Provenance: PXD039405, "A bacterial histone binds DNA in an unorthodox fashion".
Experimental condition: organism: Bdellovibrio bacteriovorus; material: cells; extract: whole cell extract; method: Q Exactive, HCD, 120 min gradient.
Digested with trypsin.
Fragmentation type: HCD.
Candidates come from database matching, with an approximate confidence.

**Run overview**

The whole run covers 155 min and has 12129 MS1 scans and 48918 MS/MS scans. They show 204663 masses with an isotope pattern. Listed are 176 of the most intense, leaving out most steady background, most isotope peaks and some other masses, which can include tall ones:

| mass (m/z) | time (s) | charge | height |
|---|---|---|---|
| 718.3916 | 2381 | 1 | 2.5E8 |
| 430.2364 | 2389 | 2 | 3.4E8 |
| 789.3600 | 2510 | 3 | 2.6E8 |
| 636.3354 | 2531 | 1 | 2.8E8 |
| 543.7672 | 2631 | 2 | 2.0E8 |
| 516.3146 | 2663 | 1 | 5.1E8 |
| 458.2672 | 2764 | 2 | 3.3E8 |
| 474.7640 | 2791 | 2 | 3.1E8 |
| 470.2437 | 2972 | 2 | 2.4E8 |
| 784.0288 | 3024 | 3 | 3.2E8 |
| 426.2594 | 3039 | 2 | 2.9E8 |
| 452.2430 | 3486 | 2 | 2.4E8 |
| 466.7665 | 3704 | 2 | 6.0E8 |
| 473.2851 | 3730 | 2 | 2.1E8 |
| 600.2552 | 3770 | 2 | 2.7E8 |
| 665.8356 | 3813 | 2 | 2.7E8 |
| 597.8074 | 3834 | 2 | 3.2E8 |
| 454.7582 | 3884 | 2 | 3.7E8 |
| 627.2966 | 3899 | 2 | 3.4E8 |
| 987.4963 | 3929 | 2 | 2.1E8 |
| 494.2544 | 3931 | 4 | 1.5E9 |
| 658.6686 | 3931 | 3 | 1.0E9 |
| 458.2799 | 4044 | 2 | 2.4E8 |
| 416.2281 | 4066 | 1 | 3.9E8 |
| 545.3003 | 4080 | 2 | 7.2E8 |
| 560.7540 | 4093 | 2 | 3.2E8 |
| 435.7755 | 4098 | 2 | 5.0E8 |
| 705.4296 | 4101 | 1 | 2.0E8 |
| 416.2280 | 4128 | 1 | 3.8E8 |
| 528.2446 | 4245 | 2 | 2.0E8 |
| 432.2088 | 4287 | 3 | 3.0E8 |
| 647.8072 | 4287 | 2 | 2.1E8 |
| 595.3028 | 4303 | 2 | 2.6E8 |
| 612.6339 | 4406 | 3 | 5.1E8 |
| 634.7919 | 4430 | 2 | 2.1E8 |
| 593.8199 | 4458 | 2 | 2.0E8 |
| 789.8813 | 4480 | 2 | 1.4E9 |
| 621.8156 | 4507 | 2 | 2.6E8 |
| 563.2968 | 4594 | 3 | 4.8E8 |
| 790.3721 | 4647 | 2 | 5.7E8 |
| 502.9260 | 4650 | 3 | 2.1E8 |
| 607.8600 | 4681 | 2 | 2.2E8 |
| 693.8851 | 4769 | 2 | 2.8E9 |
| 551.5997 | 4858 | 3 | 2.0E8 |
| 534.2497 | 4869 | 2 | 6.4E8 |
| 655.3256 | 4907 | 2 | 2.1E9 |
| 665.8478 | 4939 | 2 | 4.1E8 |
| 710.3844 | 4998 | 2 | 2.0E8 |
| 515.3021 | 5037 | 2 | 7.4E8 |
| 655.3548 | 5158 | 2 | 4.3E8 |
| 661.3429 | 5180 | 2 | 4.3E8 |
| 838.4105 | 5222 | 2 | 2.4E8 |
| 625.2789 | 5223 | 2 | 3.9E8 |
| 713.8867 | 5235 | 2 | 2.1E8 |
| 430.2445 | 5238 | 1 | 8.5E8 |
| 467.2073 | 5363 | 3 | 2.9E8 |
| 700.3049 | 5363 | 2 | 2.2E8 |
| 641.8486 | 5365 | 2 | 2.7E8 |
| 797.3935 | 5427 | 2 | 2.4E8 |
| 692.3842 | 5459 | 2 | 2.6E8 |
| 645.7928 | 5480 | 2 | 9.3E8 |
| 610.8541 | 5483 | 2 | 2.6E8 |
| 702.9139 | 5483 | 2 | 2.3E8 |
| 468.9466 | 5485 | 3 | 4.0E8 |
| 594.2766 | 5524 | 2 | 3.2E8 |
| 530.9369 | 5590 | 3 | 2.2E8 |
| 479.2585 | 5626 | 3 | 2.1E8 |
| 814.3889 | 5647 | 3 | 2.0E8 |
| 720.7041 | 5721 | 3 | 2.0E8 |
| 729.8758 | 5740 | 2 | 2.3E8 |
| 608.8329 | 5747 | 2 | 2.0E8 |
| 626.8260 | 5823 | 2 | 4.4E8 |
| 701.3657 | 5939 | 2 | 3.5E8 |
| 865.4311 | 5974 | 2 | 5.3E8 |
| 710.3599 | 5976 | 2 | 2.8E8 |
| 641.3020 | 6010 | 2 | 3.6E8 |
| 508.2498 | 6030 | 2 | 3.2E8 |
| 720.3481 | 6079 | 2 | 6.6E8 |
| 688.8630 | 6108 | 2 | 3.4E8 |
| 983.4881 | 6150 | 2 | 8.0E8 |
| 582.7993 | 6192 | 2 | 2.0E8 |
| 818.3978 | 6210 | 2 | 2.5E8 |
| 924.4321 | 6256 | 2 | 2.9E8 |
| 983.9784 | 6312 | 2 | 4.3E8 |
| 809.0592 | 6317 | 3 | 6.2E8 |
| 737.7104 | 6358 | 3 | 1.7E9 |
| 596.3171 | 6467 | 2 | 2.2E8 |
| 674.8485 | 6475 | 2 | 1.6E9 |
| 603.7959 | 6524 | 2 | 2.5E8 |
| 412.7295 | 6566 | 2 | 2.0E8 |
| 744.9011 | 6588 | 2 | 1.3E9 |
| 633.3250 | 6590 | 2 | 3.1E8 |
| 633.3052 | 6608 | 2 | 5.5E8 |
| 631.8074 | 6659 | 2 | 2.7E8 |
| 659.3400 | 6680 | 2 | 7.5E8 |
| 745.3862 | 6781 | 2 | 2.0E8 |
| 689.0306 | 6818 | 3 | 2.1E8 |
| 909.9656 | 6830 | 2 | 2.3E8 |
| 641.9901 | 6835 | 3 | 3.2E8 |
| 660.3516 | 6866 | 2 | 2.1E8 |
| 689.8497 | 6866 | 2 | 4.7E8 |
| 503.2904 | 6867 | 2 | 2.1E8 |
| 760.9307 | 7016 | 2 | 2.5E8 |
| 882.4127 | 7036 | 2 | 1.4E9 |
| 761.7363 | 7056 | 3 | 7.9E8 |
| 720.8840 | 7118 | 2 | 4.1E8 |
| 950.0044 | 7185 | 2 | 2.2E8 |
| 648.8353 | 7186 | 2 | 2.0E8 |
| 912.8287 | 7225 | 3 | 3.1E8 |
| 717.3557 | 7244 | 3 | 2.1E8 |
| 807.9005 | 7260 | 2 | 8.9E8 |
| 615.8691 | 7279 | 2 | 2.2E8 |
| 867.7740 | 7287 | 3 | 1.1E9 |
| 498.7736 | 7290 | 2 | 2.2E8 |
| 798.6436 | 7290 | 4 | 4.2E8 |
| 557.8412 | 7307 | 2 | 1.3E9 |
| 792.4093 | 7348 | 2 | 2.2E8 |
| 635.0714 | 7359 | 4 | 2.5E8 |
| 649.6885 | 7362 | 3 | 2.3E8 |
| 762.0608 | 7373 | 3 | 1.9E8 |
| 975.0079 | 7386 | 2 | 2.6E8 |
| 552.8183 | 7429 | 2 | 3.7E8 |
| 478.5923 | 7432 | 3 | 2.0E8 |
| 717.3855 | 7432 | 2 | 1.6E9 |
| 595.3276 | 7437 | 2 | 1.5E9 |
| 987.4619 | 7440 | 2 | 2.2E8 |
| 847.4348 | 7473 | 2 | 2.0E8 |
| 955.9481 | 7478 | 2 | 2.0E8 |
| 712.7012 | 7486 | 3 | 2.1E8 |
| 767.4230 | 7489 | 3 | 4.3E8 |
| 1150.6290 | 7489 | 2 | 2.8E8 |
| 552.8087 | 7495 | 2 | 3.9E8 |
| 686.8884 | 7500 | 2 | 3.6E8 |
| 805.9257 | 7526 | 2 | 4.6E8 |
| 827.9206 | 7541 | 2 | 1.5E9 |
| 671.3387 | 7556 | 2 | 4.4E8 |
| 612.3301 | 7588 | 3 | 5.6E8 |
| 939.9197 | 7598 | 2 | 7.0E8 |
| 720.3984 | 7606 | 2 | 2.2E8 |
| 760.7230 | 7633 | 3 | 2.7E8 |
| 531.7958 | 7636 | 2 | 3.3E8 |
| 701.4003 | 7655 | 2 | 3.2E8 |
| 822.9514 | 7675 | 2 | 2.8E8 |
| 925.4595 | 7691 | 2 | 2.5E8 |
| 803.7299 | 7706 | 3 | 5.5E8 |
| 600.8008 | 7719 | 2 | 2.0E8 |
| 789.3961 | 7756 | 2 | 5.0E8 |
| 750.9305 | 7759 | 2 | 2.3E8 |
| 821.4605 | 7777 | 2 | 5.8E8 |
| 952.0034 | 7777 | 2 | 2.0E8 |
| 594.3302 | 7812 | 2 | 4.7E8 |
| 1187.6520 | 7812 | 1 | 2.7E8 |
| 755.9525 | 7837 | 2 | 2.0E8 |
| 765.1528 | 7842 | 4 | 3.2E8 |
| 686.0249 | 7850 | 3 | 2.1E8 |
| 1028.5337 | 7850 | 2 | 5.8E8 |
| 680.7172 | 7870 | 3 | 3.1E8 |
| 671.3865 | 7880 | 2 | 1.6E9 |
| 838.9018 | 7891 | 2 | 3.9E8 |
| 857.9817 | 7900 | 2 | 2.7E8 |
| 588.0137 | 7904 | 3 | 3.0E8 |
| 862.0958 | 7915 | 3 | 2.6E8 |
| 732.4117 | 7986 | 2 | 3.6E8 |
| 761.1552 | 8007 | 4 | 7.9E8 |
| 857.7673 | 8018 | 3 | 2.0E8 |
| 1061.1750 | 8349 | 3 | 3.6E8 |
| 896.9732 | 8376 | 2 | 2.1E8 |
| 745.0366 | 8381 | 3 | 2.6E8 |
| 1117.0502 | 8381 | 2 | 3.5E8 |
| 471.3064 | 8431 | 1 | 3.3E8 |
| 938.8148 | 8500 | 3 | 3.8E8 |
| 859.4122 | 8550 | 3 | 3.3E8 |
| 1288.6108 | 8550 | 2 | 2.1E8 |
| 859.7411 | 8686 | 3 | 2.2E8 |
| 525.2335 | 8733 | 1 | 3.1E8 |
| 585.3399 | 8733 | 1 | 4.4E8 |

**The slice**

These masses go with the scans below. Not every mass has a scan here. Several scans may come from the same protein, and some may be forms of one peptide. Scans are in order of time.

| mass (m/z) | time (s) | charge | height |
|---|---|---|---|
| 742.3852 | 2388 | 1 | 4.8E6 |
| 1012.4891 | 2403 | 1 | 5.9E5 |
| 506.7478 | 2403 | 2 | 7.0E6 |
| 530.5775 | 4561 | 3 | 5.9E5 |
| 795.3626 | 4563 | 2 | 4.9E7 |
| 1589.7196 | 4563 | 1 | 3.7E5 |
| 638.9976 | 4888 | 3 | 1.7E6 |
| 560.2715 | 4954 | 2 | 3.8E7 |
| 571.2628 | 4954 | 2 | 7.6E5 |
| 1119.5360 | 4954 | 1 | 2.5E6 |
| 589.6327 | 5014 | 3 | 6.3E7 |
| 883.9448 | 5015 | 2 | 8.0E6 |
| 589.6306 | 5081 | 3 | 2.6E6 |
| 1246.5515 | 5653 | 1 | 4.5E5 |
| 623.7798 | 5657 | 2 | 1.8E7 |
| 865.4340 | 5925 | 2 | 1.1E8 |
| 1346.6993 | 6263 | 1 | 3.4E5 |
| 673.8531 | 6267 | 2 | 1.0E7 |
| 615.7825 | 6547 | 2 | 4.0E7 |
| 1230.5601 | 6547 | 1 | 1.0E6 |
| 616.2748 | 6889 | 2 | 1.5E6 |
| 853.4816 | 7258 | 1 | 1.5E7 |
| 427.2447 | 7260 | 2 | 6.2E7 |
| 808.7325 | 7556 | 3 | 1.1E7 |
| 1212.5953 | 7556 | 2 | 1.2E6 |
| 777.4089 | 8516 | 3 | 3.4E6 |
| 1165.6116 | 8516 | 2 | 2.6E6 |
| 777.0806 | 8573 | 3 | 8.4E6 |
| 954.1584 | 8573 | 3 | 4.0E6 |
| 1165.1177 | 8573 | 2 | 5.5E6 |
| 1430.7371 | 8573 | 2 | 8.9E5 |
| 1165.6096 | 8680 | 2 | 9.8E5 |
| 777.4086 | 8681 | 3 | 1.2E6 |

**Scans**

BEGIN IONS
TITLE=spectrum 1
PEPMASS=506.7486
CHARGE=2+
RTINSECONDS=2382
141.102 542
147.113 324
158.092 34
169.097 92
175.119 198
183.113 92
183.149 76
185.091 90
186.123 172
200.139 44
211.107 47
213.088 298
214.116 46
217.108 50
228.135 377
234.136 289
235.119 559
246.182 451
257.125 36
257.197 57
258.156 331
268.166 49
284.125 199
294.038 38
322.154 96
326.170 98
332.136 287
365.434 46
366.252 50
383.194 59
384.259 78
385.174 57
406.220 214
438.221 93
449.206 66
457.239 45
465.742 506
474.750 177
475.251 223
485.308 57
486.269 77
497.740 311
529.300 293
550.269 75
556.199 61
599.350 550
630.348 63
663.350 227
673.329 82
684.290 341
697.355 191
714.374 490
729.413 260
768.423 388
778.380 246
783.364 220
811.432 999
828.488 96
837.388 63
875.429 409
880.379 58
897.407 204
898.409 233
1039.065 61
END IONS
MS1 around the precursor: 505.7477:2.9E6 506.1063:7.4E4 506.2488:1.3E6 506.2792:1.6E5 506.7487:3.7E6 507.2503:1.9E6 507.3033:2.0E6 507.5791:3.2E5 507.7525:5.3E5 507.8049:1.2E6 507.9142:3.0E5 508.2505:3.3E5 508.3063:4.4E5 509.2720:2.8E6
Assigned peaks: y1 +R at 175.119, y2 +M(ox) at 322.154, y4 +VE at 550.269, y5 +I at 663.350, y6 +D at 778.380, y7 +P at 875.429, y7²⁺ at 438.221, b2 +HP at 235.119, y1-NH3 at 158.092, y2-CH4SO at 258.156, y4-CH4SO at 486.269, y5-CH4SO at 599.350, y7-CH4SO at 811.432, y7-CH4SO²⁺ at 406.220, b2-H2O at 217.108, b3-H2O at 332.136, b6-H2O at 673.329, precursor-CH4SO²⁺ at 474.750, precursor-H2O²⁺ at 497.740, int. PDI at 326.170
Sequence: HPDIVEM(ox)R
Posterior probability: 99%
Close rivals: none found
Protein: Succinate--CoA ligase [ADP-forming] subunit beta (sucC, Q6MGW1)

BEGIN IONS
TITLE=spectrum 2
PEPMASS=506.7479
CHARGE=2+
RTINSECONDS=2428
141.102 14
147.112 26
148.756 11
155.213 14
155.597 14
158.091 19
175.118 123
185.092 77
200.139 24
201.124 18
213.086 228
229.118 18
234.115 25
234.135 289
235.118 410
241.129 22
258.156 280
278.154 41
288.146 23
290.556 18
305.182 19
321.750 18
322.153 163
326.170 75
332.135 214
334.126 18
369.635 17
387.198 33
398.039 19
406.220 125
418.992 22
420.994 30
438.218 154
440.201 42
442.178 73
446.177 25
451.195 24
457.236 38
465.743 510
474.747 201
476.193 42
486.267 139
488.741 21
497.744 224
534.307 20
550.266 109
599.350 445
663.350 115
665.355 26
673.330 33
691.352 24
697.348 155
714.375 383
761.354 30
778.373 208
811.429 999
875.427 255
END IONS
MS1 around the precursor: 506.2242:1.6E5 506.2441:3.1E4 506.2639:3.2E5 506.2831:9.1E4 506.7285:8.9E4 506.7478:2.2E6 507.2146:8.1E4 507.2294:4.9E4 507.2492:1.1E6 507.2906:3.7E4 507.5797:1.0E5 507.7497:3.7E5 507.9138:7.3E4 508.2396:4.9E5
Same precursor as scan 1. Shared peaks include that scan's b2, y1, y2, y4, y5, y6, y7 and y7²⁺.
Assigned peaks: y1 +R at 175.118, y2 +M(ox) at 322.153, y3 +E at 451.195, y4 +V at 550.266, y5 +I at 663.350, y6 +D at 778.373, y7 +P at 875.427, y7²⁺ at 438.218, b2 +HP at 235.118, y1-NH3 at 158.091, y2-CH4SO at 258.156, y3-CH4SO at 387.198, y4-CH4SO at 486.267, y5-CH4SO at 599.350, y6-CH4SO at 714.375, y6-NH3 at 761.354, y7-CH4SO at 811.429, y7-CH4SO²⁺ at 406.220, b3-H2O at 332.135, b6-H2O at 673.330, precursor-CH4SO²⁺ at 474.747, precursor-H2O²⁺ at 497.744, int. PDI at 326.170
Sequence: HPDIVEM(ox)R
Posterior probability: 99%
Close rivals: none found
Protein: Succinate--CoA ligase [ADP-forming] subunit beta (sucC, Q6MGW1)

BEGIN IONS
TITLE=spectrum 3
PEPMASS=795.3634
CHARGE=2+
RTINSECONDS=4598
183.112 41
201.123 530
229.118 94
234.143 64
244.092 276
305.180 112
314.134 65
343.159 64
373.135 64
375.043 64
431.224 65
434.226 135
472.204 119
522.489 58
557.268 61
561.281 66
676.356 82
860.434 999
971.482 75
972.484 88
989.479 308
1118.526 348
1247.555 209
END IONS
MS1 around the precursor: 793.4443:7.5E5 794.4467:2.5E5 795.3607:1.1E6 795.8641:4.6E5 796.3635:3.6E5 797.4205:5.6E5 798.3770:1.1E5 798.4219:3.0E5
Assigned peaks: y2 +SK at 234.143, y3 +A at 305.180, y4 +E at 434.226, y6 +EI at 676.356, y8 +PS at 860.434, y9 +E at 989.479, y10 +E at 1118.526, y11 +E at 1247.555, b2 +DL at 229.118, b3 +N at 343.159, b4 +E at 472.204, y9-H2O at 971.482, a2 at 201.123, int. NE at 244.092, int. EPS at 314.134, int. NEE at 373.135, y9-H2O M+1 at 972.484
Sequence: DLNEEEPSEIEASK
Posterior probability: 99%
Close rivals: none found
Protein: Succinate--CoA ligase [ADP-forming] subunit beta (sucC, Q6MGW1)

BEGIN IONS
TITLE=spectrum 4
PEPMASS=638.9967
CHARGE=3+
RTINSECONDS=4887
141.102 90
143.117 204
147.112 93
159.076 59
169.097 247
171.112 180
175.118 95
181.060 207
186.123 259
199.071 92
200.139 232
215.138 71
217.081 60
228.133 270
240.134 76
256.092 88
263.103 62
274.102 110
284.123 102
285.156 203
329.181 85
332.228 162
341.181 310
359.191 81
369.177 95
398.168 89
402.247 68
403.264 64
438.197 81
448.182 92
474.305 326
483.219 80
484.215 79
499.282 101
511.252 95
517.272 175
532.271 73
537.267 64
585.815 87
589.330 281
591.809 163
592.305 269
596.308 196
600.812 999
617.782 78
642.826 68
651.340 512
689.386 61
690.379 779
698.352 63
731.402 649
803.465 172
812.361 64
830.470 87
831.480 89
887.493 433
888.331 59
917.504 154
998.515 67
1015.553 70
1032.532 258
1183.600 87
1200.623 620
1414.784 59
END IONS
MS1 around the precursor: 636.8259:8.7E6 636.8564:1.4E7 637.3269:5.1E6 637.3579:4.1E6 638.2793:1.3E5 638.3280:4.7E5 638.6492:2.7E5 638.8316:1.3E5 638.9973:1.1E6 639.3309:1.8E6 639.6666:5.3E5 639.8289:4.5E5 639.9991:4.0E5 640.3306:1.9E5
Assigned peaks: y1 +K at 147.112, y2 +K(cam) at 332.228, y3 +A at 403.264, y4 +A at 474.305, y5 +D at 589.330, y6 +T at 690.379, y7 +L at 803.465, y8 +N at 917.504, y9 +D at 1032.532, y11 +PA at 1200.623, y11²⁺ at 600.812, y12²⁺ +T at 651.340, b2 +ES at 217.081, b3 +G at 274.102, y11-NH3 at 1183.600, y11-H2O²⁺ at 591.809, y11-NH3²⁺ at 592.305, y12-NH3²⁺ at 642.826, b2-H2O at 199.071, b3-H2O at 256.092, b4-H2O at 369.177, b5-H2O at 483.219, b6-H2O at 596.308, int. PA-CO at 141.102, int. GL-CO at 143.117, int. PA at 169.097, int. GL at 171.112, int. LN-CO at 200.139, int. IT at 215.138, int. LN at 228.133, int. PAD at 284.123, int. GLN at 285.156, int. NIT at 329.181, int. PADN at 398.168, int. PADNL at 511.252
Sequence: ESGLNITPADNLTDAAK(cam)K
Posterior probability: 80%
Close rivals: ESGLNITPADNLTDAAKK(cam) (10%)
The peaks do not settle the modification site.
Protein: Succinate--CoA ligase [ADP-forming] subunit beta (sucC, Q6MGW1)

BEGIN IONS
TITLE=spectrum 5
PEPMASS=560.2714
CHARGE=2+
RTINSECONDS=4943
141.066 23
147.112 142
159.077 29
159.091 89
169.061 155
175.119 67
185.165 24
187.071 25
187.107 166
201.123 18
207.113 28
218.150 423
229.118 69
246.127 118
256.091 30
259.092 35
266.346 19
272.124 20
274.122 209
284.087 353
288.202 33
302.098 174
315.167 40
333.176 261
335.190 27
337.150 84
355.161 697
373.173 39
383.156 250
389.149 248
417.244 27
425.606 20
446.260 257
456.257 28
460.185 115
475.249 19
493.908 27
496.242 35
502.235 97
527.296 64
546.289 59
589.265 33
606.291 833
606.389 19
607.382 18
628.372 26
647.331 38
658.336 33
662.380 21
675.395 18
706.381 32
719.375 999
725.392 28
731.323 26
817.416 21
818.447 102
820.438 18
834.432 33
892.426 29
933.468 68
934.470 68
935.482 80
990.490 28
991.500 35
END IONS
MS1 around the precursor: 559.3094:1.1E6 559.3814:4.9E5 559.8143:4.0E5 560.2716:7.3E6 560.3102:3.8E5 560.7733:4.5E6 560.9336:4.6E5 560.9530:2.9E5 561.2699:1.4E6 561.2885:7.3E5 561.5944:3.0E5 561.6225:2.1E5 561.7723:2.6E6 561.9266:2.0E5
Assigned peaks: y1 +K at 147.112, y2 +A at 218.150, y3 +D at 333.176, y4 +L at 446.260, y5 +C(cam) at 606.291, y6 +L at 719.375, y7 +V at 818.447, y8 +D at 933.468, y9 +G at 990.490, b2 +EG at 187.071, b3 +D at 302.098, y2-NH3 at 201.123, y3-H2O at 315.167, y5-NH3 at 589.265, b2-H2O at 169.061, b3-H2O at 284.087, b4-H2O at 383.156, b5-H2O at 496.242, a2 at 159.077, int. LD at 229.118, int. LC(cam)-CO at 246.127, int. GDV at 272.124, int. LC(cam) at 274.122, int. C(cam)LD at 389.149, int. C(cam)LDA at 460.185, int. LC(cam)LD at 502.235, y8 M+1 at 934.470, y8 M+2 at 935.482, y9 M+1 at 991.500
Sequence: EGDVLC(cam)LDAK
Posterior probability: 99%
Close rivals: none found
Protein: Succinate--CoA ligase [ADP-forming] subunit beta (sucC, Q6MGW1)

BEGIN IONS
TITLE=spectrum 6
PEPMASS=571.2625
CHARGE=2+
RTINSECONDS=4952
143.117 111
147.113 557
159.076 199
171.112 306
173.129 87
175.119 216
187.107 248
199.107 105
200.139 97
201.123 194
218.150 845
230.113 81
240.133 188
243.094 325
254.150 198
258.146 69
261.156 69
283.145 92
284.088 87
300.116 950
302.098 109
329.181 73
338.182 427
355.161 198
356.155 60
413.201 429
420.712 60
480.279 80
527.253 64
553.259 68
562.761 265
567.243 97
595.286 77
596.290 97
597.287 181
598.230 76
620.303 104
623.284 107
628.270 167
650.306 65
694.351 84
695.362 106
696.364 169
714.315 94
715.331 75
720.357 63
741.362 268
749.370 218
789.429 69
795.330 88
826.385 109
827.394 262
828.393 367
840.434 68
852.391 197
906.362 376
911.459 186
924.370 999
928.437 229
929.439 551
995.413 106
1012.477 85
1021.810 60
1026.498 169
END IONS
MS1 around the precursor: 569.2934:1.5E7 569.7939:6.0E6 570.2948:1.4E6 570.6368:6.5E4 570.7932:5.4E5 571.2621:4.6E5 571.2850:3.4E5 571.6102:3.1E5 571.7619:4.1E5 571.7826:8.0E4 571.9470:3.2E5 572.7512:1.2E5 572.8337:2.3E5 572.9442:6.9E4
Relative to scan 5, the neutral mass is about 21.98 Da heavier. The peaks in common include scan 5's b3, y1 and y2. Shifted by that mass: that scan's y3 to 355.161, y5 to 628.270, y6 to 741.362, y7 to 840.434, y9 to 1012.477.
Assigned peaks: y1 +K at 147.113, y2 +A at 218.150, y3 +D(na) at 355.161, y5 +C(cam)L at 628.270, y6 +L at 741.362, y7 +V at 840.434, y7²⁺ at 420.712, y9 +GD at 1012.477, b3 +EGD at 302.098, b8 at 924.370, b9 +A at 995.413, y2-H2O at 200.139, y2-NH3 at 201.123, b3-H2O at 284.088, b8-H2O at 906.362, a2 at 159.076
Sequence: EGDVLC(cam)LDAK + a sodium ion in place of a proton (+21.982 Da) (site open)
Posterior probability: 90%
Close rivals: none found
Protein: Succinate--CoA ligase [ADP-forming] subunit beta (sucC, Q6MGW1)

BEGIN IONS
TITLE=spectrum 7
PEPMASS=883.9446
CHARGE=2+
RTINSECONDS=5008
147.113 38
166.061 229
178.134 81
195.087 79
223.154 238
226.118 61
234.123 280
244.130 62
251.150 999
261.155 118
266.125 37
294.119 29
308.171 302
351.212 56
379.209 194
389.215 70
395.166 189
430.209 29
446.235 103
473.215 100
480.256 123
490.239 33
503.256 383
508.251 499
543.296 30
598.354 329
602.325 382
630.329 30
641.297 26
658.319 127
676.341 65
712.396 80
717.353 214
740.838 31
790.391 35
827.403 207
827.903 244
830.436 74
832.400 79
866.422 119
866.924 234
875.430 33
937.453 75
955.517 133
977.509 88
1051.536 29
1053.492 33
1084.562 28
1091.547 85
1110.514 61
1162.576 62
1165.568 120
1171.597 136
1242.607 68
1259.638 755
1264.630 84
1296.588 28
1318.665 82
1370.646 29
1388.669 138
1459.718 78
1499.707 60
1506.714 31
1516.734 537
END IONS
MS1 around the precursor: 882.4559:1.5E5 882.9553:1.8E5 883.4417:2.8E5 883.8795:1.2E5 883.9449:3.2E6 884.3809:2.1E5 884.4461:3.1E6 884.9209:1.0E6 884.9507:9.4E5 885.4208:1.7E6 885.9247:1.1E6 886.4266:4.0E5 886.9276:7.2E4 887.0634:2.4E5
Assigned peaks: y1 +K at 147.113, y2 +N at 261.155, y4 +GA at 389.215, y5 +G at 446.235, y6 +G at 503.256, y7 +V at 602.325, y8 +D at 717.353, y9 +L at 830.436, y10 +F at 977.509, y11 +N at 1091.547, y12 +A at 1162.576, y13 +P at 1259.638, y14 +E at 1388.669, y15 +A at 1459.718, y16 +G at 1516.734, y17²⁺ +H at 827.403, b2 +LH at 251.150, b3 +G at 308.171, b4 +A at 379.209, b5 +E at 508.251, b7 +PA at 676.341, b8 +N at 790.391, b9 +F at 937.453, b11 +LD at 1165.568, b12 +V at 1264.630, y2-NH3 at 244.130, y10-H2O²⁺ at 480.256, y13-NH3 at 1242.607, y16-NH3 at 1499.707, b5-H2O at 490.239, a2 at 223.154, a4 at 351.212, precursor-NH3²⁺ at 875.430, int. HG at 195.087, int. HGA at 266.125, int. HGAE at 395.166, int. PANF at 430.209, int. PANFL at 543.296, int. PANFLD at 658.319, y17²⁺ M+1 at 827.903
Sequence: LHGAEPANFLDVGGGANK
Posterior probability: 99%
Close rivals: none found
Protein: Succinate--CoA ligase [ADP-forming] subunit beta (sucC, Q6MGW1)
Looks chimeric with: YGTEFSEGSVNPPASVK, charge 2, m/z 884.92; its peaks: y6 at 598.354, y7 at 712.396, y10 at 955.517, y11 at 1084.562, y12 at 1171.597, y13 at 1318.665

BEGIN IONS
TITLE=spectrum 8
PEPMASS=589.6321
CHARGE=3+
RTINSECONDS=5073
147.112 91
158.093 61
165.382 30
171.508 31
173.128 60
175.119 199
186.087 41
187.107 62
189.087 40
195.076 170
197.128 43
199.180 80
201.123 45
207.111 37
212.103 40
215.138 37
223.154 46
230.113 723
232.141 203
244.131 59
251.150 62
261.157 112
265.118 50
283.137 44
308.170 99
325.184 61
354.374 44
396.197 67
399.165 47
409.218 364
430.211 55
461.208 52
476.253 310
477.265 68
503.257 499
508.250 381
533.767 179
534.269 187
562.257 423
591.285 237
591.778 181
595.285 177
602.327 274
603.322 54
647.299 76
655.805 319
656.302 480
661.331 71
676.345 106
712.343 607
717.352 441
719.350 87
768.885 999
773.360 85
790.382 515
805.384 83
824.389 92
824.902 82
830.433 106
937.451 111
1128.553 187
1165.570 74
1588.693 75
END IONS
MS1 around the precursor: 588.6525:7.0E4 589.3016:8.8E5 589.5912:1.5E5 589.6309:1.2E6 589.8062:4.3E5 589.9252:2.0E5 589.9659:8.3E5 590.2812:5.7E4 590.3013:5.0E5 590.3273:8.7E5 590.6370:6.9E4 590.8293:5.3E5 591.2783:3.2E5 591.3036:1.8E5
Same neutral mass as scan 7, at another charge. Shared peaks include scan 7's b9, b11, y1, y2, y6, y7, y8 and y9.
Assigned peaks: y1 +K at 147.112, y2 +N at 261.157, y6 at 503.257, y7 +V at 602.327, y8 +D at 717.352, y9 +L at 830.433, b2 +LH at 251.150, b3 +G at 308.170, b5 +AE at 508.250, b7 +PA at 676.345, b8 +N at 790.382, b9 +F at 937.451, b11 +LD at 1165.570, b13²⁺ +VG at 661.331, y2-NH3 at 244.131, b8-NH3 at 773.360, a2 at 223.154, int. GGA at 186.087, int. PANF at 430.211
Sequence: LHGAEPANFLDVGGGANK
Posterior probability: 99%
Close rivals: none found
Protein: Succinate--CoA ligase [ADP-forming] subunit beta (sucC, Q6MGW1)

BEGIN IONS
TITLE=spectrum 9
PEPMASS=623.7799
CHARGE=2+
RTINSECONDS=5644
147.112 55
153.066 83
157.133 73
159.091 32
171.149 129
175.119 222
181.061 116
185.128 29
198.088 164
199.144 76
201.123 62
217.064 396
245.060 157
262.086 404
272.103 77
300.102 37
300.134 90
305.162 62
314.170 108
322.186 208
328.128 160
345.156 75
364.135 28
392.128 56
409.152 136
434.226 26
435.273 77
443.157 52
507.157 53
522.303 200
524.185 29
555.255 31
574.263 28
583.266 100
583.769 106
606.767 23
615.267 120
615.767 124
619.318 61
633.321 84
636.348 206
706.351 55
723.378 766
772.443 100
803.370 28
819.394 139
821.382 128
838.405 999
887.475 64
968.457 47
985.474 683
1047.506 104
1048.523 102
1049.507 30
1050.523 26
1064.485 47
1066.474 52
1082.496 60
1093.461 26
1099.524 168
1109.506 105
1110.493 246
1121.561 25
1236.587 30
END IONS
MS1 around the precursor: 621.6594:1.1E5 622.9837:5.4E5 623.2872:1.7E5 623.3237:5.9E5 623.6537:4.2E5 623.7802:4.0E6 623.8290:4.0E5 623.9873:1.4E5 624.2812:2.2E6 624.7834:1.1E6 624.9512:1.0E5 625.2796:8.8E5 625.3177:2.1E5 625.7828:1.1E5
Assigned peaks: y1 +R at 175.119, y2 +F at 322.186, y3 +L at 435.273, y4 +S at 522.303, y5 +N at 636.348, y6 +S at 723.378, y7 +D at 838.405, y8 +F at 985.474, y9 +N at 1099.524, b2 +M(ox)N at 262.086, b3 +F at 409.152, b4 +D at 524.185, y2-NH3 at 305.162, y5-NH3 at 619.318, y6-NH3 at 706.351, y7-NH3 at 821.382, y8-NH3 at 968.457, y9-NH3 at 1082.496, b2-CH4SO at 198.088, b2-NH3 at 245.060, b3-CH4SO at 345.156, b3-NH3 at 392.128, b4-NH3 at 507.157, precursor-NH3²⁺ at 615.267, int. SL at 201.123, precursor-NH3²⁺ M+1 at 615.767
Sequence: M(ox)NFDSNSLFR
Posterior probability: 99%
Close rivals: none found
Protein: Succinate--CoA ligase [ADP-forming] subunit beta (sucC, Q6MGW1)
Looks chimeric with: VVDIWAQTADK, charge 2, m/z 623.33; its peaks: y1 at 147.112, b2 at 199.144, b3 at 314.170, y4 at 434.226, y6 at 633.321, y7 at 819.394, y9 at 1047.506

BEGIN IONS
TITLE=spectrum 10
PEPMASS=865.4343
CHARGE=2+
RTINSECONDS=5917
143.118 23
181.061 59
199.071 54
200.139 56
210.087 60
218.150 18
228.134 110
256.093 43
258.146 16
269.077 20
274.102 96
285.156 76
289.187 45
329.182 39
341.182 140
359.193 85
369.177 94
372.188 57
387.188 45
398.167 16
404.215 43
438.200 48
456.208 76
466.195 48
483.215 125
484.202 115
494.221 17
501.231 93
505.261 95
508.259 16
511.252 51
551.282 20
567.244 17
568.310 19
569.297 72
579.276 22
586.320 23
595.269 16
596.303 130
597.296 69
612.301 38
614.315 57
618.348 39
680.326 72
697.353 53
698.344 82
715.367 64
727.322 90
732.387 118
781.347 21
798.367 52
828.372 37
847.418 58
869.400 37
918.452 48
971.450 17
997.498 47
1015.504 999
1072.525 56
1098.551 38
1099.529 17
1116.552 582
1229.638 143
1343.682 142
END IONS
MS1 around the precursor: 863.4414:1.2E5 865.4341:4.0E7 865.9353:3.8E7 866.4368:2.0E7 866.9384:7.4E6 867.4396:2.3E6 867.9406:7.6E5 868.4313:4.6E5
Assigned peaks: y2 +AK at 218.150, y3 +A at 289.187, y4 +D at 404.215, y5 +T at 505.261, y6 +L at 618.348, y7 +N at 732.387, y8 +D at 847.418, y9 +A at 918.452, y10 +P at 1015.504, y10²⁺ at 508.259, y11 +T at 1116.552, y12 +I at 1229.638, y13 +N at 1343.682, b3 +ESG at 274.102, b4 +L at 387.188, b5 +N at 501.231, b6 +I at 614.315, b7 +T at 715.367, y2-H2O at 200.139, y10-H2O at 997.498, y11-H2O at 1098.551, y11-NH3 at 1099.529, b2-H2O at 199.071, b3-H2O at 256.093, b4-H2O at 369.177, b5-H2O at 483.215, b5-NH3 at 484.202, b6-H2O at 596.303, b6-NH3 at 597.296, b7-H2O at 697.353, b7-NH3 at 698.344, a4 at 359.193, a6 at 586.320, int. LN at 228.134, int. SGL at 258.146, int. GLN at 285.156, int. NIT at 329.182, int. SGLN at 372.188, int. PADN at 398.167, int. PADNL at 511.252, int. PADNLT at 612.301
Sequence: ESGLNITPADNLTDAAK
Posterior probability: 99%
Close rivals: none found
Protein: Succinate--CoA ligase [ADP-forming] subunit beta (sucC, Q6MGW1)

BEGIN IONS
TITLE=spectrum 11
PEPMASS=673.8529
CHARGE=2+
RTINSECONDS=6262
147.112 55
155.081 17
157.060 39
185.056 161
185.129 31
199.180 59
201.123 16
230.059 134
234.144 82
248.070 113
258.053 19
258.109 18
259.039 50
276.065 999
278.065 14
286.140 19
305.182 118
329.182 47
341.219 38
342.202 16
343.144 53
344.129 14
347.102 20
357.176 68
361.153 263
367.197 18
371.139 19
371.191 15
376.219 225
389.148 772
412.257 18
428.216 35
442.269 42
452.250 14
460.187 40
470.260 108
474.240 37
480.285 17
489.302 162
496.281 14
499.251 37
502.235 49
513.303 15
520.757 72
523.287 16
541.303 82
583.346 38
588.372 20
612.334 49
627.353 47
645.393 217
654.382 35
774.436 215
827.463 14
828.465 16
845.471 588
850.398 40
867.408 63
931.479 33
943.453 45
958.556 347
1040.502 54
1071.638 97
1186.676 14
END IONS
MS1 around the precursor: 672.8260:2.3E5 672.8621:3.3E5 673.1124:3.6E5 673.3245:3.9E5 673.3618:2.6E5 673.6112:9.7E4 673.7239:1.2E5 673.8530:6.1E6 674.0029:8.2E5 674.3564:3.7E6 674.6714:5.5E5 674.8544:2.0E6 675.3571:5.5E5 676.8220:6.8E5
Assigned peaks: y1 +K at 147.112, y2 +S at 234.144, y3 +A at 305.182, y4 +A at 376.219, y5 +I at 489.302, y6 +V at 588.372, y7 +G at 645.393, y8 +E at 774.436, y9 +A at 845.471, y10 +I at 958.556, y11 +I at 1071.638, y12 +D at 1186.676, b2 +C(cam)D at 276.065, b3 +I at 389.148, b4 +I at 502.235, y9-H2O at 827.463, b2-H2O at 258.053, b3-H2O at 371.139, a2 at 248.070, a3 at 361.153, a4 at 474.240, int. IA at 185.129, int. AEG at 258.109, int. EGV at 286.140, int. GVIA at 341.219, int. DII at 342.202, int. AEGV at 357.176, int. IAEG at 371.191
Sequence: C(cam)DIIAEGVIAASK
Posterior probability: 99%
Close rivals: none found
Protein: Succinate--CoA ligase [ADP-forming] subunit beta (sucC, Q6MGW1)

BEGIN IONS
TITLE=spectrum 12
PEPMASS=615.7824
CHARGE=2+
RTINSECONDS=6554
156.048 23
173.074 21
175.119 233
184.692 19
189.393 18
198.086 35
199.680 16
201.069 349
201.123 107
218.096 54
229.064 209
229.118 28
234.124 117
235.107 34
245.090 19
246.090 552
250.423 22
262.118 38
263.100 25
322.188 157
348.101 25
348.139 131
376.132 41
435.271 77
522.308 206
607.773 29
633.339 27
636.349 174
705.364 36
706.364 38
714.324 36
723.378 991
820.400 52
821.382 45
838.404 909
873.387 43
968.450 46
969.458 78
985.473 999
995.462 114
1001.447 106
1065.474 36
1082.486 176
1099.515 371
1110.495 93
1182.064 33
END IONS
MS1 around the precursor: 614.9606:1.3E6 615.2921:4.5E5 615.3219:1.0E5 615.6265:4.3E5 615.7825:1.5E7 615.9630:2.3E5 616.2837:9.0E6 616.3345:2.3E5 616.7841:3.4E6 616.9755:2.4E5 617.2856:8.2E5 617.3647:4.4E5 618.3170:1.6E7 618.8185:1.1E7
Against scan 9, this peptide measures about 15.99 Da lighter. Recurring here: that scan's y2, y3, y4, y5, y6, y7, y8 and y9. Shifted by that mass: that scan's b2 to 246.090.
Assigned peaks: y1 +R at 175.119, y2 +F at 322.188, y3 +L at 435.271, y4 +S at 522.308, y5 +N at 636.349, y6 +S at 723.378, y7 +D at 838.404, y8 +F at 985.473, y9 +N at 1099.515, b2 +MN at 246.090, y6-H2O at 705.364, y7-H2O at 820.400, y7-NH3 at 821.382, y8-NH3 at 968.450, y9-NH3 at 1082.486, b2-NH3 at 229.064, b3-NH3 at 376.132, a2 at 218.096, int. SL at 201.123, int. NF-CO at 234.124, int. NF at 262.118
Sequence: MNFDSNSLFR
Posterior probability: 99%
Close rivals: none found
Protein: Succinate--CoA ligase [ADP-forming] subunit beta (sucC, Q6MGW1)

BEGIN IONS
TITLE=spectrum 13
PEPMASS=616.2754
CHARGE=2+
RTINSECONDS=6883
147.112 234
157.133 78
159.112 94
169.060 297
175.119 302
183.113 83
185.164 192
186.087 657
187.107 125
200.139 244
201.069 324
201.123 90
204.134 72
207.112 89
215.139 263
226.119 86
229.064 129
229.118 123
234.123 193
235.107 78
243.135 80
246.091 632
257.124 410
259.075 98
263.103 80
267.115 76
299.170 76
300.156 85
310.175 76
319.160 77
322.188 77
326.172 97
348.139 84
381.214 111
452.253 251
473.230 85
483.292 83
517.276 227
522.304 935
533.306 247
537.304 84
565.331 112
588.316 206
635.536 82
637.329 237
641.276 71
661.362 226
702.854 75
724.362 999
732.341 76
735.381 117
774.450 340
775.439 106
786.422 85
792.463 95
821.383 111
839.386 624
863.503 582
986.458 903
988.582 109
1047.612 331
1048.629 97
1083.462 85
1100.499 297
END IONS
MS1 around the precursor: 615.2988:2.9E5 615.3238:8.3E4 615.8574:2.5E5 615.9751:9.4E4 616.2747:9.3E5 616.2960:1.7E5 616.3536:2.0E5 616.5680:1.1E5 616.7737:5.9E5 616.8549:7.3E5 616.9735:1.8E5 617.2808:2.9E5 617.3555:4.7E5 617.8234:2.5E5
Against scan 12, this peptide measures about 0.99 Da heavier. Shared peaks include scan 12's b2, y1, y2 and y4. Shifted by that mass: that scan's y5 to 637.329, y6 to 724.362, y7 to 839.386, y8 to 986.458, y9 to 1100.499.
Assigned peaks: y1 +R at 175.119, y2 +F at 322.188, y4 +SL at 522.304, y5 +N(deam) at 637.329, y6 +S at 724.362, y7 +D at 839.386, y8 +F at 986.458, y9 +N at 1100.499, b2 +MN at 246.091, y7-H2O at 821.383, b2-NH3 at 229.064
Sequence: MNFDSN(deam)SLFR
Posterior probability: 99%
Close rivals: none found
Protein: Succinate--CoA ligase [ADP-forming] subunit beta (sucC, Q6MGW1)

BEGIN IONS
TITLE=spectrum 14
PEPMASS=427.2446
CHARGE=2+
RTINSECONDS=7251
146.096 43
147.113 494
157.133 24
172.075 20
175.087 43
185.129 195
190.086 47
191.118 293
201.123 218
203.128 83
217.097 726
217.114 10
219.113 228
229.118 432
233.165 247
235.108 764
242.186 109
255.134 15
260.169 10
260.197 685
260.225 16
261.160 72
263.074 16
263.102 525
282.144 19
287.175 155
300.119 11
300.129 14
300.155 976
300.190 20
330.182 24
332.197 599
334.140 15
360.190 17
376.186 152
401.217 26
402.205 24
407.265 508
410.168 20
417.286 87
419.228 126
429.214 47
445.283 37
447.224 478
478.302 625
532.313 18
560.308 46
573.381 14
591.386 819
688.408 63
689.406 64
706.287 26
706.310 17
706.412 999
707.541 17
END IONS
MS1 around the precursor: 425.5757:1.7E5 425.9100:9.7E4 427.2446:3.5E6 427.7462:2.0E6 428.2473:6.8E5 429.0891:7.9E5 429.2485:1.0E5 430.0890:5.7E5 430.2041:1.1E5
Assigned peaks: y1 +K at 147.113, y2 +I at 260.197, y3 +F at 407.265, y4 +A at 478.302, y5 +L at 591.386, y6 +D at 706.412, b2 +FD at 263.102, b3 +L at 376.186, b4 +A at 447.224, y2-H2O at 242.186, y6-H2O at 688.408, b4-H2O at 429.214, a2 at 235.108, a4 at 419.228, int. LA-CO at 157.133, int. LA at 185.129, int. AF-CO at 191.118, int. DL-CO at 201.123, int. AF at 219.113, int. DL at 229.118, int. FI-CO at 233.165, int. FI at 261.160, int. DLA at 300.155, int. LAF at 332.197, int. LAFI at 445.283
Sequence: FDLAFIK
Posterior probability: 99%
Close rivals: none found
Protein: Succinate--CoA ligase [ADP-forming] subunit beta (sucC, Q6MGW1)

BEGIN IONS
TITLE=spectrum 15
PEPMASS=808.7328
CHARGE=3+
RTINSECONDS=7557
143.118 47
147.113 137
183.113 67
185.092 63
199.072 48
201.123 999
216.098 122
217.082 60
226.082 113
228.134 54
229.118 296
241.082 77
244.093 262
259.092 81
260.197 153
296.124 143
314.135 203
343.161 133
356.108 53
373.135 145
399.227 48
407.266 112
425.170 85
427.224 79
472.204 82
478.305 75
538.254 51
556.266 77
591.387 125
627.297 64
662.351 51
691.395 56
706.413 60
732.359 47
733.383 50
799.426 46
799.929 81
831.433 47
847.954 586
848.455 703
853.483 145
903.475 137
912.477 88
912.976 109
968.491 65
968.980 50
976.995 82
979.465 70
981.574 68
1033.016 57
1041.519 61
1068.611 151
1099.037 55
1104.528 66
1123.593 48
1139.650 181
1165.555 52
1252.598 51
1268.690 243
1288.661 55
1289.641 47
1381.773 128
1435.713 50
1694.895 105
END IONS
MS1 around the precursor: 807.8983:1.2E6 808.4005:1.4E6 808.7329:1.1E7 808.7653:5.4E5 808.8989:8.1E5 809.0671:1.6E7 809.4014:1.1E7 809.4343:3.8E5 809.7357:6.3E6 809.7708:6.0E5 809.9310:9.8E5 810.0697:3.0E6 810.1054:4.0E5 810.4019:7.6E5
Against scan 3, this peptide measures about 834.46 Da heavier. Shared peaks include that scan's b2, b3 and b4. Moved by the same mass: scan 3's y2 to 1068.611 (y9 here), y3 to 1139.650 (y10 here), y4 to 1268.690 (y11 here), y8 to 1694.895 (y15 here).
Assigned peaks: y1 +K at 147.113, y2 +I at 260.197, y3 +F at 407.266, y4 +A at 478.305, y5 +L at 591.387, y6 +D at 706.413, y7 +F at 853.483, y8 +K at 981.574, y9 +S at 1068.611, y10 +A at 1139.650, y11 +E at 1268.690, y12 +I at 1381.773, y12²⁺ at 691.395, y14²⁺ +SE at 799.426, y15 +P at 1694.895, y15²⁺ at 847.954, y16²⁺ +E at 912.477, y17²⁺ +E at 976.995, y18²⁺ +E at 1041.519, b2 +DL at 229.118, b3 +N at 343.161, b4 +E at 472.204, y16-H2O²⁺ at 903.475, y17-NH3²⁺ at 968.491, a2 at 201.123, int. PS at 185.092, int. SE-H2O at 199.072, int. NE-CO at 216.098, int. SE at 217.082, int. NE-H2O at 226.082, int. LN at 228.134, int. EE-H2O at 241.082, int. NE at 244.093, int. EE at 259.092, int. EPS-H2O at 296.124, int. EPS at 314.135, int. NEE at 373.135, int. PSEIE at 556.266, int. PSEIEA at 627.297, y14²⁺ M+1 at 799.929, y15²⁺ M+1 at 848.455, y16²⁺ M+1 at 912.976
Sequence: DLNEEEPSEIEASKFDLAFIK
Posterior probability: 99%
Close rivals: none found
Protein: Succinate--CoA ligase [ADP-forming] subunit beta (sucC, Q6MGW1)

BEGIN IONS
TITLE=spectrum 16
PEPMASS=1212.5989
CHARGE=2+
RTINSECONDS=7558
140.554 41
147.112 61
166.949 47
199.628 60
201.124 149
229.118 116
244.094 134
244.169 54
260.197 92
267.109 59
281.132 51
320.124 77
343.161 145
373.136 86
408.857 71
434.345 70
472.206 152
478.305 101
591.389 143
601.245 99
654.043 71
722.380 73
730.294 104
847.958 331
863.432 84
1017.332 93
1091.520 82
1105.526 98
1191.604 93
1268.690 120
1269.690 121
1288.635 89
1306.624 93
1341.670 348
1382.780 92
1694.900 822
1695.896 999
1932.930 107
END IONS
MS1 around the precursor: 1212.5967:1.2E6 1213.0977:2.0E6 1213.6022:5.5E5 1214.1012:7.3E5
Same neutral mass as scan 15, in a different charge state and at about the same time. Shared peaks include scan 15's b4, y1, y2, y4, y5, y11, y15 and y15²⁺.
Assigned peaks: y1 +K at 147.112, y2 +I at 260.197, y4 +AF at 478.305, y5 +L at 591.389, y11 at 1268.690, y15 at 1694.900, y15²⁺ at 847.958, b2 +DL at 229.118, b3 +N at 343.161, b4 +E at 472.206, b5 +E at 601.245, b6 +E at 730.294, a2 at 201.124, int. NE at 244.094, int. NEE at 373.136, y11 M+1 at 1269.690, y15 M+1 at 1695.896
Sequence: DLNEEEPSEIEASKFDLAFIK
Posterior probability: 99%
Close rivals: none found
Protein: Succinate--CoA ligase [ADP-forming] subunit beta (sucC, Q6MGW1)

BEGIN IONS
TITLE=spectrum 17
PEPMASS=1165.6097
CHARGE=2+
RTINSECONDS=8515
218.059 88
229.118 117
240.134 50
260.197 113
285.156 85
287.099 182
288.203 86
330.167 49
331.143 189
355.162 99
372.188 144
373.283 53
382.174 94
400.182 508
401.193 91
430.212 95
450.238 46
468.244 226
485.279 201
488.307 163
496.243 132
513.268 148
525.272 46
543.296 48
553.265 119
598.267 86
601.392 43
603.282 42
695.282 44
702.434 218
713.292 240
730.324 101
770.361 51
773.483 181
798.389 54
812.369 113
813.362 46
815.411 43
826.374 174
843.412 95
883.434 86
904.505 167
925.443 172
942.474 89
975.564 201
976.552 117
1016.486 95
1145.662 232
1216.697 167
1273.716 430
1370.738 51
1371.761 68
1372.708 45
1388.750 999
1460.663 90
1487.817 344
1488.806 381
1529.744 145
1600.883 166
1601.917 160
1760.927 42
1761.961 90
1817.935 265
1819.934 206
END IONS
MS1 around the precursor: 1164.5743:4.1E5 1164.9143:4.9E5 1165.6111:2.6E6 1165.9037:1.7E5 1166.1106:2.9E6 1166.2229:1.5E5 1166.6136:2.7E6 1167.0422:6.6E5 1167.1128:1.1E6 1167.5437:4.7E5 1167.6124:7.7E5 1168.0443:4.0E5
Assigned peaks: y2 +IK at 260.197, y3 +I at 373.283, y4 +D at 488.307, y5 +L at 601.392, y6 +T at 702.434, y7 +A at 773.483, y8 +M at 904.505, y9 +A at 975.564, y11 +GL at 1145.662, y12 +A at 1216.697, y13 +G at 1273.716, y14 +N(deam) at 1388.750, y15 +V at 1487.817, y16 +L at 1600.883, y17 +C(cam) at 1760.927, y18 +G at 1817.935, b2 +LD at 229.118, b4 +GN at 400.182, b5 +I at 513.268, b7 +GC(cam) at 730.324, b8 +L at 843.412, b9 +V at 942.474, y14-H2O at 1370.738, b4-H2O at 382.174, b5-NH3 at 496.243, b6-NH3 at 553.265, b7-NH3 at 713.292, b8-NH3 at 826.374, b9-NH3 at 925.443, a4 at 372.188, a8 at 815.411, int. GC(cam) at 218.059, int. GNI at 285.156, int. DGN at 287.099, int. TLD at 330.167, int. IGC(cam) at 331.143, int. GC(cam)LV at 430.212
Sequence: LDGNIGC(cam)LVN(deam)GAGLAMATLDIIK
Posterior probability: 99%
Close rivals: none found
Protein: Succinate--CoA ligase [ADP-forming] subunit beta (sucC, Q6MGW1)

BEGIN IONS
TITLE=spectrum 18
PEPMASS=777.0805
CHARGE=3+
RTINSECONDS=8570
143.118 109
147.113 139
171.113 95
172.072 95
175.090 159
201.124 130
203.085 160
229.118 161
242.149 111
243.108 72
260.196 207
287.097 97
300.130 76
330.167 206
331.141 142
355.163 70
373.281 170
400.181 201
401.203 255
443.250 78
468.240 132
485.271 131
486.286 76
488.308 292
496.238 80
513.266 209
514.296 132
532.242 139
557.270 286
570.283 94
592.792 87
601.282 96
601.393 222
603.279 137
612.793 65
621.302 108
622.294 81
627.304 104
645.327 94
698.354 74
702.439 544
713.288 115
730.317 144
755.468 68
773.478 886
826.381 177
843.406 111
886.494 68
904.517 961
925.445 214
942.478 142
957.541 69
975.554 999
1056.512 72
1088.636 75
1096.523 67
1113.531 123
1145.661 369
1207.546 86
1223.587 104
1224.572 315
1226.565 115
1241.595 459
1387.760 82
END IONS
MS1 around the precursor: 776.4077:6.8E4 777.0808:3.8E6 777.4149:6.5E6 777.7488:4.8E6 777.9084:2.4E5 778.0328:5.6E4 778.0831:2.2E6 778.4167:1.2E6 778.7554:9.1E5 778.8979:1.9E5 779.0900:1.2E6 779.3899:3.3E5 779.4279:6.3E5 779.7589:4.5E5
Compared with scan 17, this peptide measures about 0.99 Da lighter. Recurring here: scan 17's y3, y4, y5, y6, y7, y8, y9 and y11. Shifted by that mass: scan 17's y14 to 1387.760.
Assigned peaks: y1 +K at 147.113, y2 +I at 260.196, y3 +I at 373.281, y4 +D at 488.308, y5 +L at 601.393, y6 +T at 702.439, y7 +A at 773.478, y8 +M at 904.517, y9 +A at 975.554, y10 +L at 1088.636, y11 +G at 1145.661, y14 +NGA at 1387.760, b2 +LD at 229.118, b4 +GN at 400.181, b5 +I at 513.266, b6 +G at 570.283, b7 +C(cam) at 730.317, b8 +L at 843.406, b9 +V at 942.478, b10 +N at 1056.512, b11 +G at 1113.531, b13 +AG at 1241.595, y7-H2O at 755.468, y9-H2O at 957.541, b5-NH3 at 496.238, b7-NH3 at 713.288, b8-NH3 at 826.381, b9-NH3 at 925.445, b13-H2O at 1223.587, b13-NH3 at 1224.572, a2 at 201.124, a5 at 485.271, int. IG-CO at 143.118, int. IG at 171.113, int. GN at 172.072, int. AM-CO at 175.090, int. AM at 203.085, int. AGL at 242.149, int. NGA at 243.108, int. DGN at 287.097, int. NGAG at 300.130, int. TLD at 330.167, int. IGC(cam) at 331.141, int. ATLD at 401.203, int. TLDI at 443.250
Sequence: LDGNIGC(cam)LVNGAGLAMATLDIIK
Posterior probability: 99%
Close rivals: none found
Protein: Succinate--CoA ligase [ADP-forming] subunit beta (sucC, Q6MGW1)

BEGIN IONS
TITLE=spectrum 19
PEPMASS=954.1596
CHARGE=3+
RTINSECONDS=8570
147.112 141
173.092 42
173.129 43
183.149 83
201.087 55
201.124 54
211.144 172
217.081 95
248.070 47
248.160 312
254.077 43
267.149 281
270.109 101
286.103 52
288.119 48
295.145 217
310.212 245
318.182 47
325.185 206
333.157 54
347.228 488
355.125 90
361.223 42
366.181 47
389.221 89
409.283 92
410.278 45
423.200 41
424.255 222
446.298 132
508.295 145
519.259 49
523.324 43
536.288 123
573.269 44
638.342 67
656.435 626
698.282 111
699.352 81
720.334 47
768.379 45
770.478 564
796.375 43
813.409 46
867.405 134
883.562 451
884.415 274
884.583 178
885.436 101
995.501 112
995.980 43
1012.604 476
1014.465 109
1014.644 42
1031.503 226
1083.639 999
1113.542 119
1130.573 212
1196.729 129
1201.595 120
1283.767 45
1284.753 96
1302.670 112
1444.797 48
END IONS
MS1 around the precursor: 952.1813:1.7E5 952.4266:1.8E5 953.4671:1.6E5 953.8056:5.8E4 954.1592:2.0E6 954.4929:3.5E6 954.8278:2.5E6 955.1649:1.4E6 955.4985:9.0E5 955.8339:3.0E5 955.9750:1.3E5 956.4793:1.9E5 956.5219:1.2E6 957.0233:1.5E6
Assigned peaks: y1 +K at 147.112, y2 +T at 248.160, y3 +V at 347.228, y4 +V at 446.298, y6 +PL at 656.435, y7 +N at 770.478, y8 +I at 883.562, y9 +E at 1012.604, y10 +A at 1083.639, y11 +I at 1196.729, y12 +S at 1283.767, b2 +FF at 295.145, b3 +A at 366.181, b4 +G at 423.200, b5 +L at 536.288, b6 +Y at 699.352, b7 +N at 813.409, b8 +A at 884.415, b9 +F at 1031.503, b10 +V at 1130.573, b11 +A at 1201.595, b12 +T at 1302.670, b7-NH3 at 796.375, b8-NH3 at 867.405, b9-NH3 at 1014.465, b10-NH3 at 1113.542, a2 at 267.149, a5 at 508.295, int. AT at 173.092, int. SI-CO at 173.129, int. PL-CO at 183.149, int. AE at 201.087, int. SI at 201.124, int. PL at 211.144, int. TD at 217.081, int. C(cam)S at 248.070, int. ATD-H2O at 270.109, int. ATD at 288.119, int. PLV at 310.212, int. AFV at 318.182, int. INP at 325.185, int. NAF at 333.157, int. FAGL at 389.221, int. PLVV at 409.283, int. NPLV at 424.255
Sequence: FFAGLYNAFVATDC(cam)SIAEINPLVVTK
Posterior probability: 99%
Close rivals: none found
Protein: Succinate--CoA ligase [ADP-forming] subunit beta (sucC, Q6MGW1)

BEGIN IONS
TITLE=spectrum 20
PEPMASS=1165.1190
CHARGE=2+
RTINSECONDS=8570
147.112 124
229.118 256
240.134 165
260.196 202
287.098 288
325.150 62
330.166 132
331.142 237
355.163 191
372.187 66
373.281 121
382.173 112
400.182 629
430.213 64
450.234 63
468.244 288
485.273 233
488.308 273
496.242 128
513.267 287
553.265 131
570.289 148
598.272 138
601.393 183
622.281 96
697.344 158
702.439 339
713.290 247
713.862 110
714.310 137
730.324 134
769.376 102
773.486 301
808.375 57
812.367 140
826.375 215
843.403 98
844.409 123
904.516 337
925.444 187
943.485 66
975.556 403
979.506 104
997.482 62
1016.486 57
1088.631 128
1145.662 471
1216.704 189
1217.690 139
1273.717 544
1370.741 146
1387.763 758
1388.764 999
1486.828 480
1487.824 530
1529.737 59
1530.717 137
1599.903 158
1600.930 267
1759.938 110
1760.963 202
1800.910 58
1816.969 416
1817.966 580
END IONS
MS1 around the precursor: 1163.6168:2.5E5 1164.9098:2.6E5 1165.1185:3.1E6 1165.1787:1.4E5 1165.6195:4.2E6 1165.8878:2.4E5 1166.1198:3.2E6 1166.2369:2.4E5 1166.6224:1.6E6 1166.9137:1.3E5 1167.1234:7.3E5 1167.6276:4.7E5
The same neutral mass as scan 18, at another charge and at about the same time. Recurring here: that scan's y4, y5, y6, y8, y9, y10, y11 and y14.
Assigned peaks: y1 +K at 147.112, y2 +I at 260.196, y3 +I at 373.281, y4 +D at 488.308, y5 +L at 601.393, y6 +T at 702.439, y8 +MA at 904.516, y9 +A at 975.556, y10 +L at 1088.631, y11 +G at 1145.662, y12 +A at 1216.704, y13 +G at 1273.717, y14 +N at 1387.763, y15 +V at 1486.828, y16 +L at 1599.903, y17 +C(cam) at 1759.938, y18 +G at 1816.969, b2 +LD at 229.118, b4 +GN at 400.182, b5 +I at 513.267, b6 +G at 570.289, b7 +C(cam) at 730.324, b8 +L at 843.403, y14-NH3 at 1370.741, b4-H2O at 382.173, b5-NH3 at 496.242, b6-NH3 at 553.265, b7-NH3 at 713.290, b8-NH3 at 826.375, b9-NH3 at 925.444, a4 at 372.187, a5 at 485.273, int. DGN at 287.098, int. TLD at 330.166, int. IGC(cam) at 331.142, int. GC(cam)LV at 430.213, y14 M+1 at 1388.764, y15 M+1 at 1487.824, y18 M+1 at 1817.966
Sequence: LDGNIGC(cam)LVNGAGLAMATLDIIK
Posterior probability: 99%
Close rivals: none found
Protein: Succinate--CoA ligase [ADP-forming] subunit beta (sucC, Q6MGW1)

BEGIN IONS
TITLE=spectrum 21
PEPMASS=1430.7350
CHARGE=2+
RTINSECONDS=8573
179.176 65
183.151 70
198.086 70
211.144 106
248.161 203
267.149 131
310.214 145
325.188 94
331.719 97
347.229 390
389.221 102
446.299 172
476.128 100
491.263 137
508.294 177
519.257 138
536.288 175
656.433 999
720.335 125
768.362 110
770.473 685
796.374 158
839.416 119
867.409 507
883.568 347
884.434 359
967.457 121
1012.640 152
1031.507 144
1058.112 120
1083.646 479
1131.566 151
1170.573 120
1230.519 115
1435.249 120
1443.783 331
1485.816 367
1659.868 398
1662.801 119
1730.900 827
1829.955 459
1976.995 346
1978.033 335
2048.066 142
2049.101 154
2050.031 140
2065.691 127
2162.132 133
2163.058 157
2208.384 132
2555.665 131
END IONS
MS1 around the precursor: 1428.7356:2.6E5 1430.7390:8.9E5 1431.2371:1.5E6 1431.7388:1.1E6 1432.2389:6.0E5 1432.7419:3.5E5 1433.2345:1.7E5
Same neutral mass as scan 19, in a different charge state and at about the same time. Shared peaks include scan 19's b9, y2, y3, y4, y6, y7, y8 and y10.
Assigned peaks: y2 +TK at 248.161, y3 +V at 347.229, y4 +V at 446.299, y6 +PL at 656.433, y7 +N at 770.473, y8 +I at 883.568, y10 +AE at 1083.646, y13 +C(cam)SI at 1443.783, y15 +TD at 1659.868, y16 +A at 1730.900, y17 +V at 1829.955, y19 +AF at 2048.066, y20 +N at 2162.132, b5 at 536.288, b8 +YNA at 884.434, b9 +F at 1031.507, b7-NH3 at 796.374, b8-NH3 at 867.409, a2 at 267.149, a5 at 508.294, int. PL-CO at 183.151, int. PL at 211.144, int. PLV at 310.214, int. INP at 325.188, int. FAGL at 389.221
Sequence: FFAGLYNAFVATDC(cam)SIAEINPLVVTK
Posterior probability: 99%
Close rivals: none found
Protein: Succinate--CoA ligase [ADP-forming] subunit beta (sucC, Q6MGW1)

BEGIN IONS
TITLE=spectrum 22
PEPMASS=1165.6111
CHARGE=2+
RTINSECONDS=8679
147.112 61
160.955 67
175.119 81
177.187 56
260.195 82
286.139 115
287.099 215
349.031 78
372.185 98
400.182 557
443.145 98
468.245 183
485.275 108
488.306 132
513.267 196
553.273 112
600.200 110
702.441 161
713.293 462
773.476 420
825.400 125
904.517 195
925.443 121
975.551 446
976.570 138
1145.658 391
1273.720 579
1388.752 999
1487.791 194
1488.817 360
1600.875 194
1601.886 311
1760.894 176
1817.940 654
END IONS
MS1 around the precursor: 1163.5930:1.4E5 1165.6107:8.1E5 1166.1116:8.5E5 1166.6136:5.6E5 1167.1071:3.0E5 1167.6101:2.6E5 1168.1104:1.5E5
Same precursor as scan 17, but 3 min later. Shared peaks include scan 17's y9, y11, y13, y14, y15, y16, y17 and y18.
Assigned peaks: y1 +K at 147.112, y2 +I at 260.195, y4 +DI at 488.306, y6 +TL at 702.441, y7 +A at 773.476, y8 +M at 904.517, y9 +A at 975.551, y11 +GL at 1145.658, y13 +GA at 1273.720, y14 +N(deam) at 1388.752, y15 +V at 1487.791, y16 +L at 1600.875, y17 +C(cam) at 1760.894, y18 +G at 1817.940, b3 +LDG at 286.139, b4 +N at 400.182, b5 +I at 513.267, b7-NH3 at 713.293, b8-H2O at 825.400, b9-NH3 at 925.443, a4 at 372.185, int. DGN at 287.099, y16 M+1 at 1601.886
Sequence: LDGNIGC(cam)LVN(deam)GAGLAMATLDIIK
Posterior probability: 99%
Close rivals: none found
Protein: Succinate--CoA ligase [ADP-forming] subunit beta (sucC, Q6MGW1)

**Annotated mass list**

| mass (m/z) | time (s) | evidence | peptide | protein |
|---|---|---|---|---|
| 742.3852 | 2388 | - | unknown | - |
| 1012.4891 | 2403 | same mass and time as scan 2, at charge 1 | HPDIVEM(ox)R | sucC |
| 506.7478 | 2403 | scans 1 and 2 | HPDIVEM(ox)R | sucC |
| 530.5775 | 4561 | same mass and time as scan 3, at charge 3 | DLNEEEPSEIEASK | sucC |
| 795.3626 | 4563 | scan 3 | DLNEEEPSEIEASK | sucC |
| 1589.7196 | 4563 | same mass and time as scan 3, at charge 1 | DLNEEEPSEIEASK | sucC |
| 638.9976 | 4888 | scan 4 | ESGLNITPADNLTDAAK(cam)K (site uncertain) | sucC |
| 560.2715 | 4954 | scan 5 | EGDVLC(cam)LDAK | sucC |
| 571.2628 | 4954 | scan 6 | EGDVLC(cam)LDAK plus a sodium ion in place of a proton (+21.982 Da), site not determined | sucC |
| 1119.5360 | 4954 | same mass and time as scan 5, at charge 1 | EGDVLC(cam)LDAK | sucC |
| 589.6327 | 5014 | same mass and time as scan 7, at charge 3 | LHGAEPANFLDVGGGANK | sucC |
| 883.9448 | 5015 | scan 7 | LHGAEPANFLDVGGGANK | sucC |
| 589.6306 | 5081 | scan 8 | LHGAEPANFLDVGGGANK | sucC |
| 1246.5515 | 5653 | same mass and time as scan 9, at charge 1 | M(ox)NFDSNSLFR | sucC |
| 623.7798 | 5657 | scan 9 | M(ox)NFDSNSLFR | sucC |
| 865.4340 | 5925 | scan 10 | ESGLNITPADNLTDAAK | sucC |
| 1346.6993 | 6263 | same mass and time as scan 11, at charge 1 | C(cam)DIIAEGVIAASK | sucC |
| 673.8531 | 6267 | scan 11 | C(cam)DIIAEGVIAASK | sucC |
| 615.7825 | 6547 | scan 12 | MNFDSNSLFR | sucC |
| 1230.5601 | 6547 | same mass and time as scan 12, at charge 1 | MNFDSNSLFR | sucC |
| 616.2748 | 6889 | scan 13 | MNFDSN(deam)SLFR | sucC |
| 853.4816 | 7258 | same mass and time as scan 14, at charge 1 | FDLAFIK | sucC |
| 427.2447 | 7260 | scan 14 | FDLAFIK | sucC |
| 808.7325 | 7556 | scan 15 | DLNEEEPSEIEASKFDLAFIK | sucC |
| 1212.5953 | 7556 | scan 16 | DLNEEEPSEIEASKFDLAFIK | sucC |
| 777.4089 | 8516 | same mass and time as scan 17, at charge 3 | LDGNIGC(cam)LVN(deam)GAGLAMATLDIIK | sucC |
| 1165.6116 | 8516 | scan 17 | LDGNIGC(cam)LVN(deam)GAGLAMATLDIIK | sucC |
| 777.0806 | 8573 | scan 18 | LDGNIGC(cam)LVNGAGLAMATLDIIK | sucC |
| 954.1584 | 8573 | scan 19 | FFAGLYNAFVATDC(cam)SIAEINPLVVTK | sucC |
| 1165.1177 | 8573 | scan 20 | LDGNIGC(cam)LVNGAGLAMATLDIIK | sucC |
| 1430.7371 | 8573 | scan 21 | FFAGLYNAFVATDC(cam)SIAEINPLVVTK | sucC |
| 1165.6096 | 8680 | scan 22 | LDGNIGC(cam)LVN(deam)GAGLAMATLDIIK | sucC |
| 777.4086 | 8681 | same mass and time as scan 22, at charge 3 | LDGNIGC(cam)LVN(deam)GAGLAMATLDIIK | sucC |

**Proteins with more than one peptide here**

- Scans 1, 2, 3, 4, 5, 6, 7, 8, 9, 10, 11, 12, 13, 14, 15, 16, 17, 18, 19, 20, 21 and 22: 12 peptides of Succinate--CoA ligase [ADP-forming] subunit beta (sucC, Q6MGW1). These scans cover residues 180-295, 325-337 and 363-380 of its 387 residues.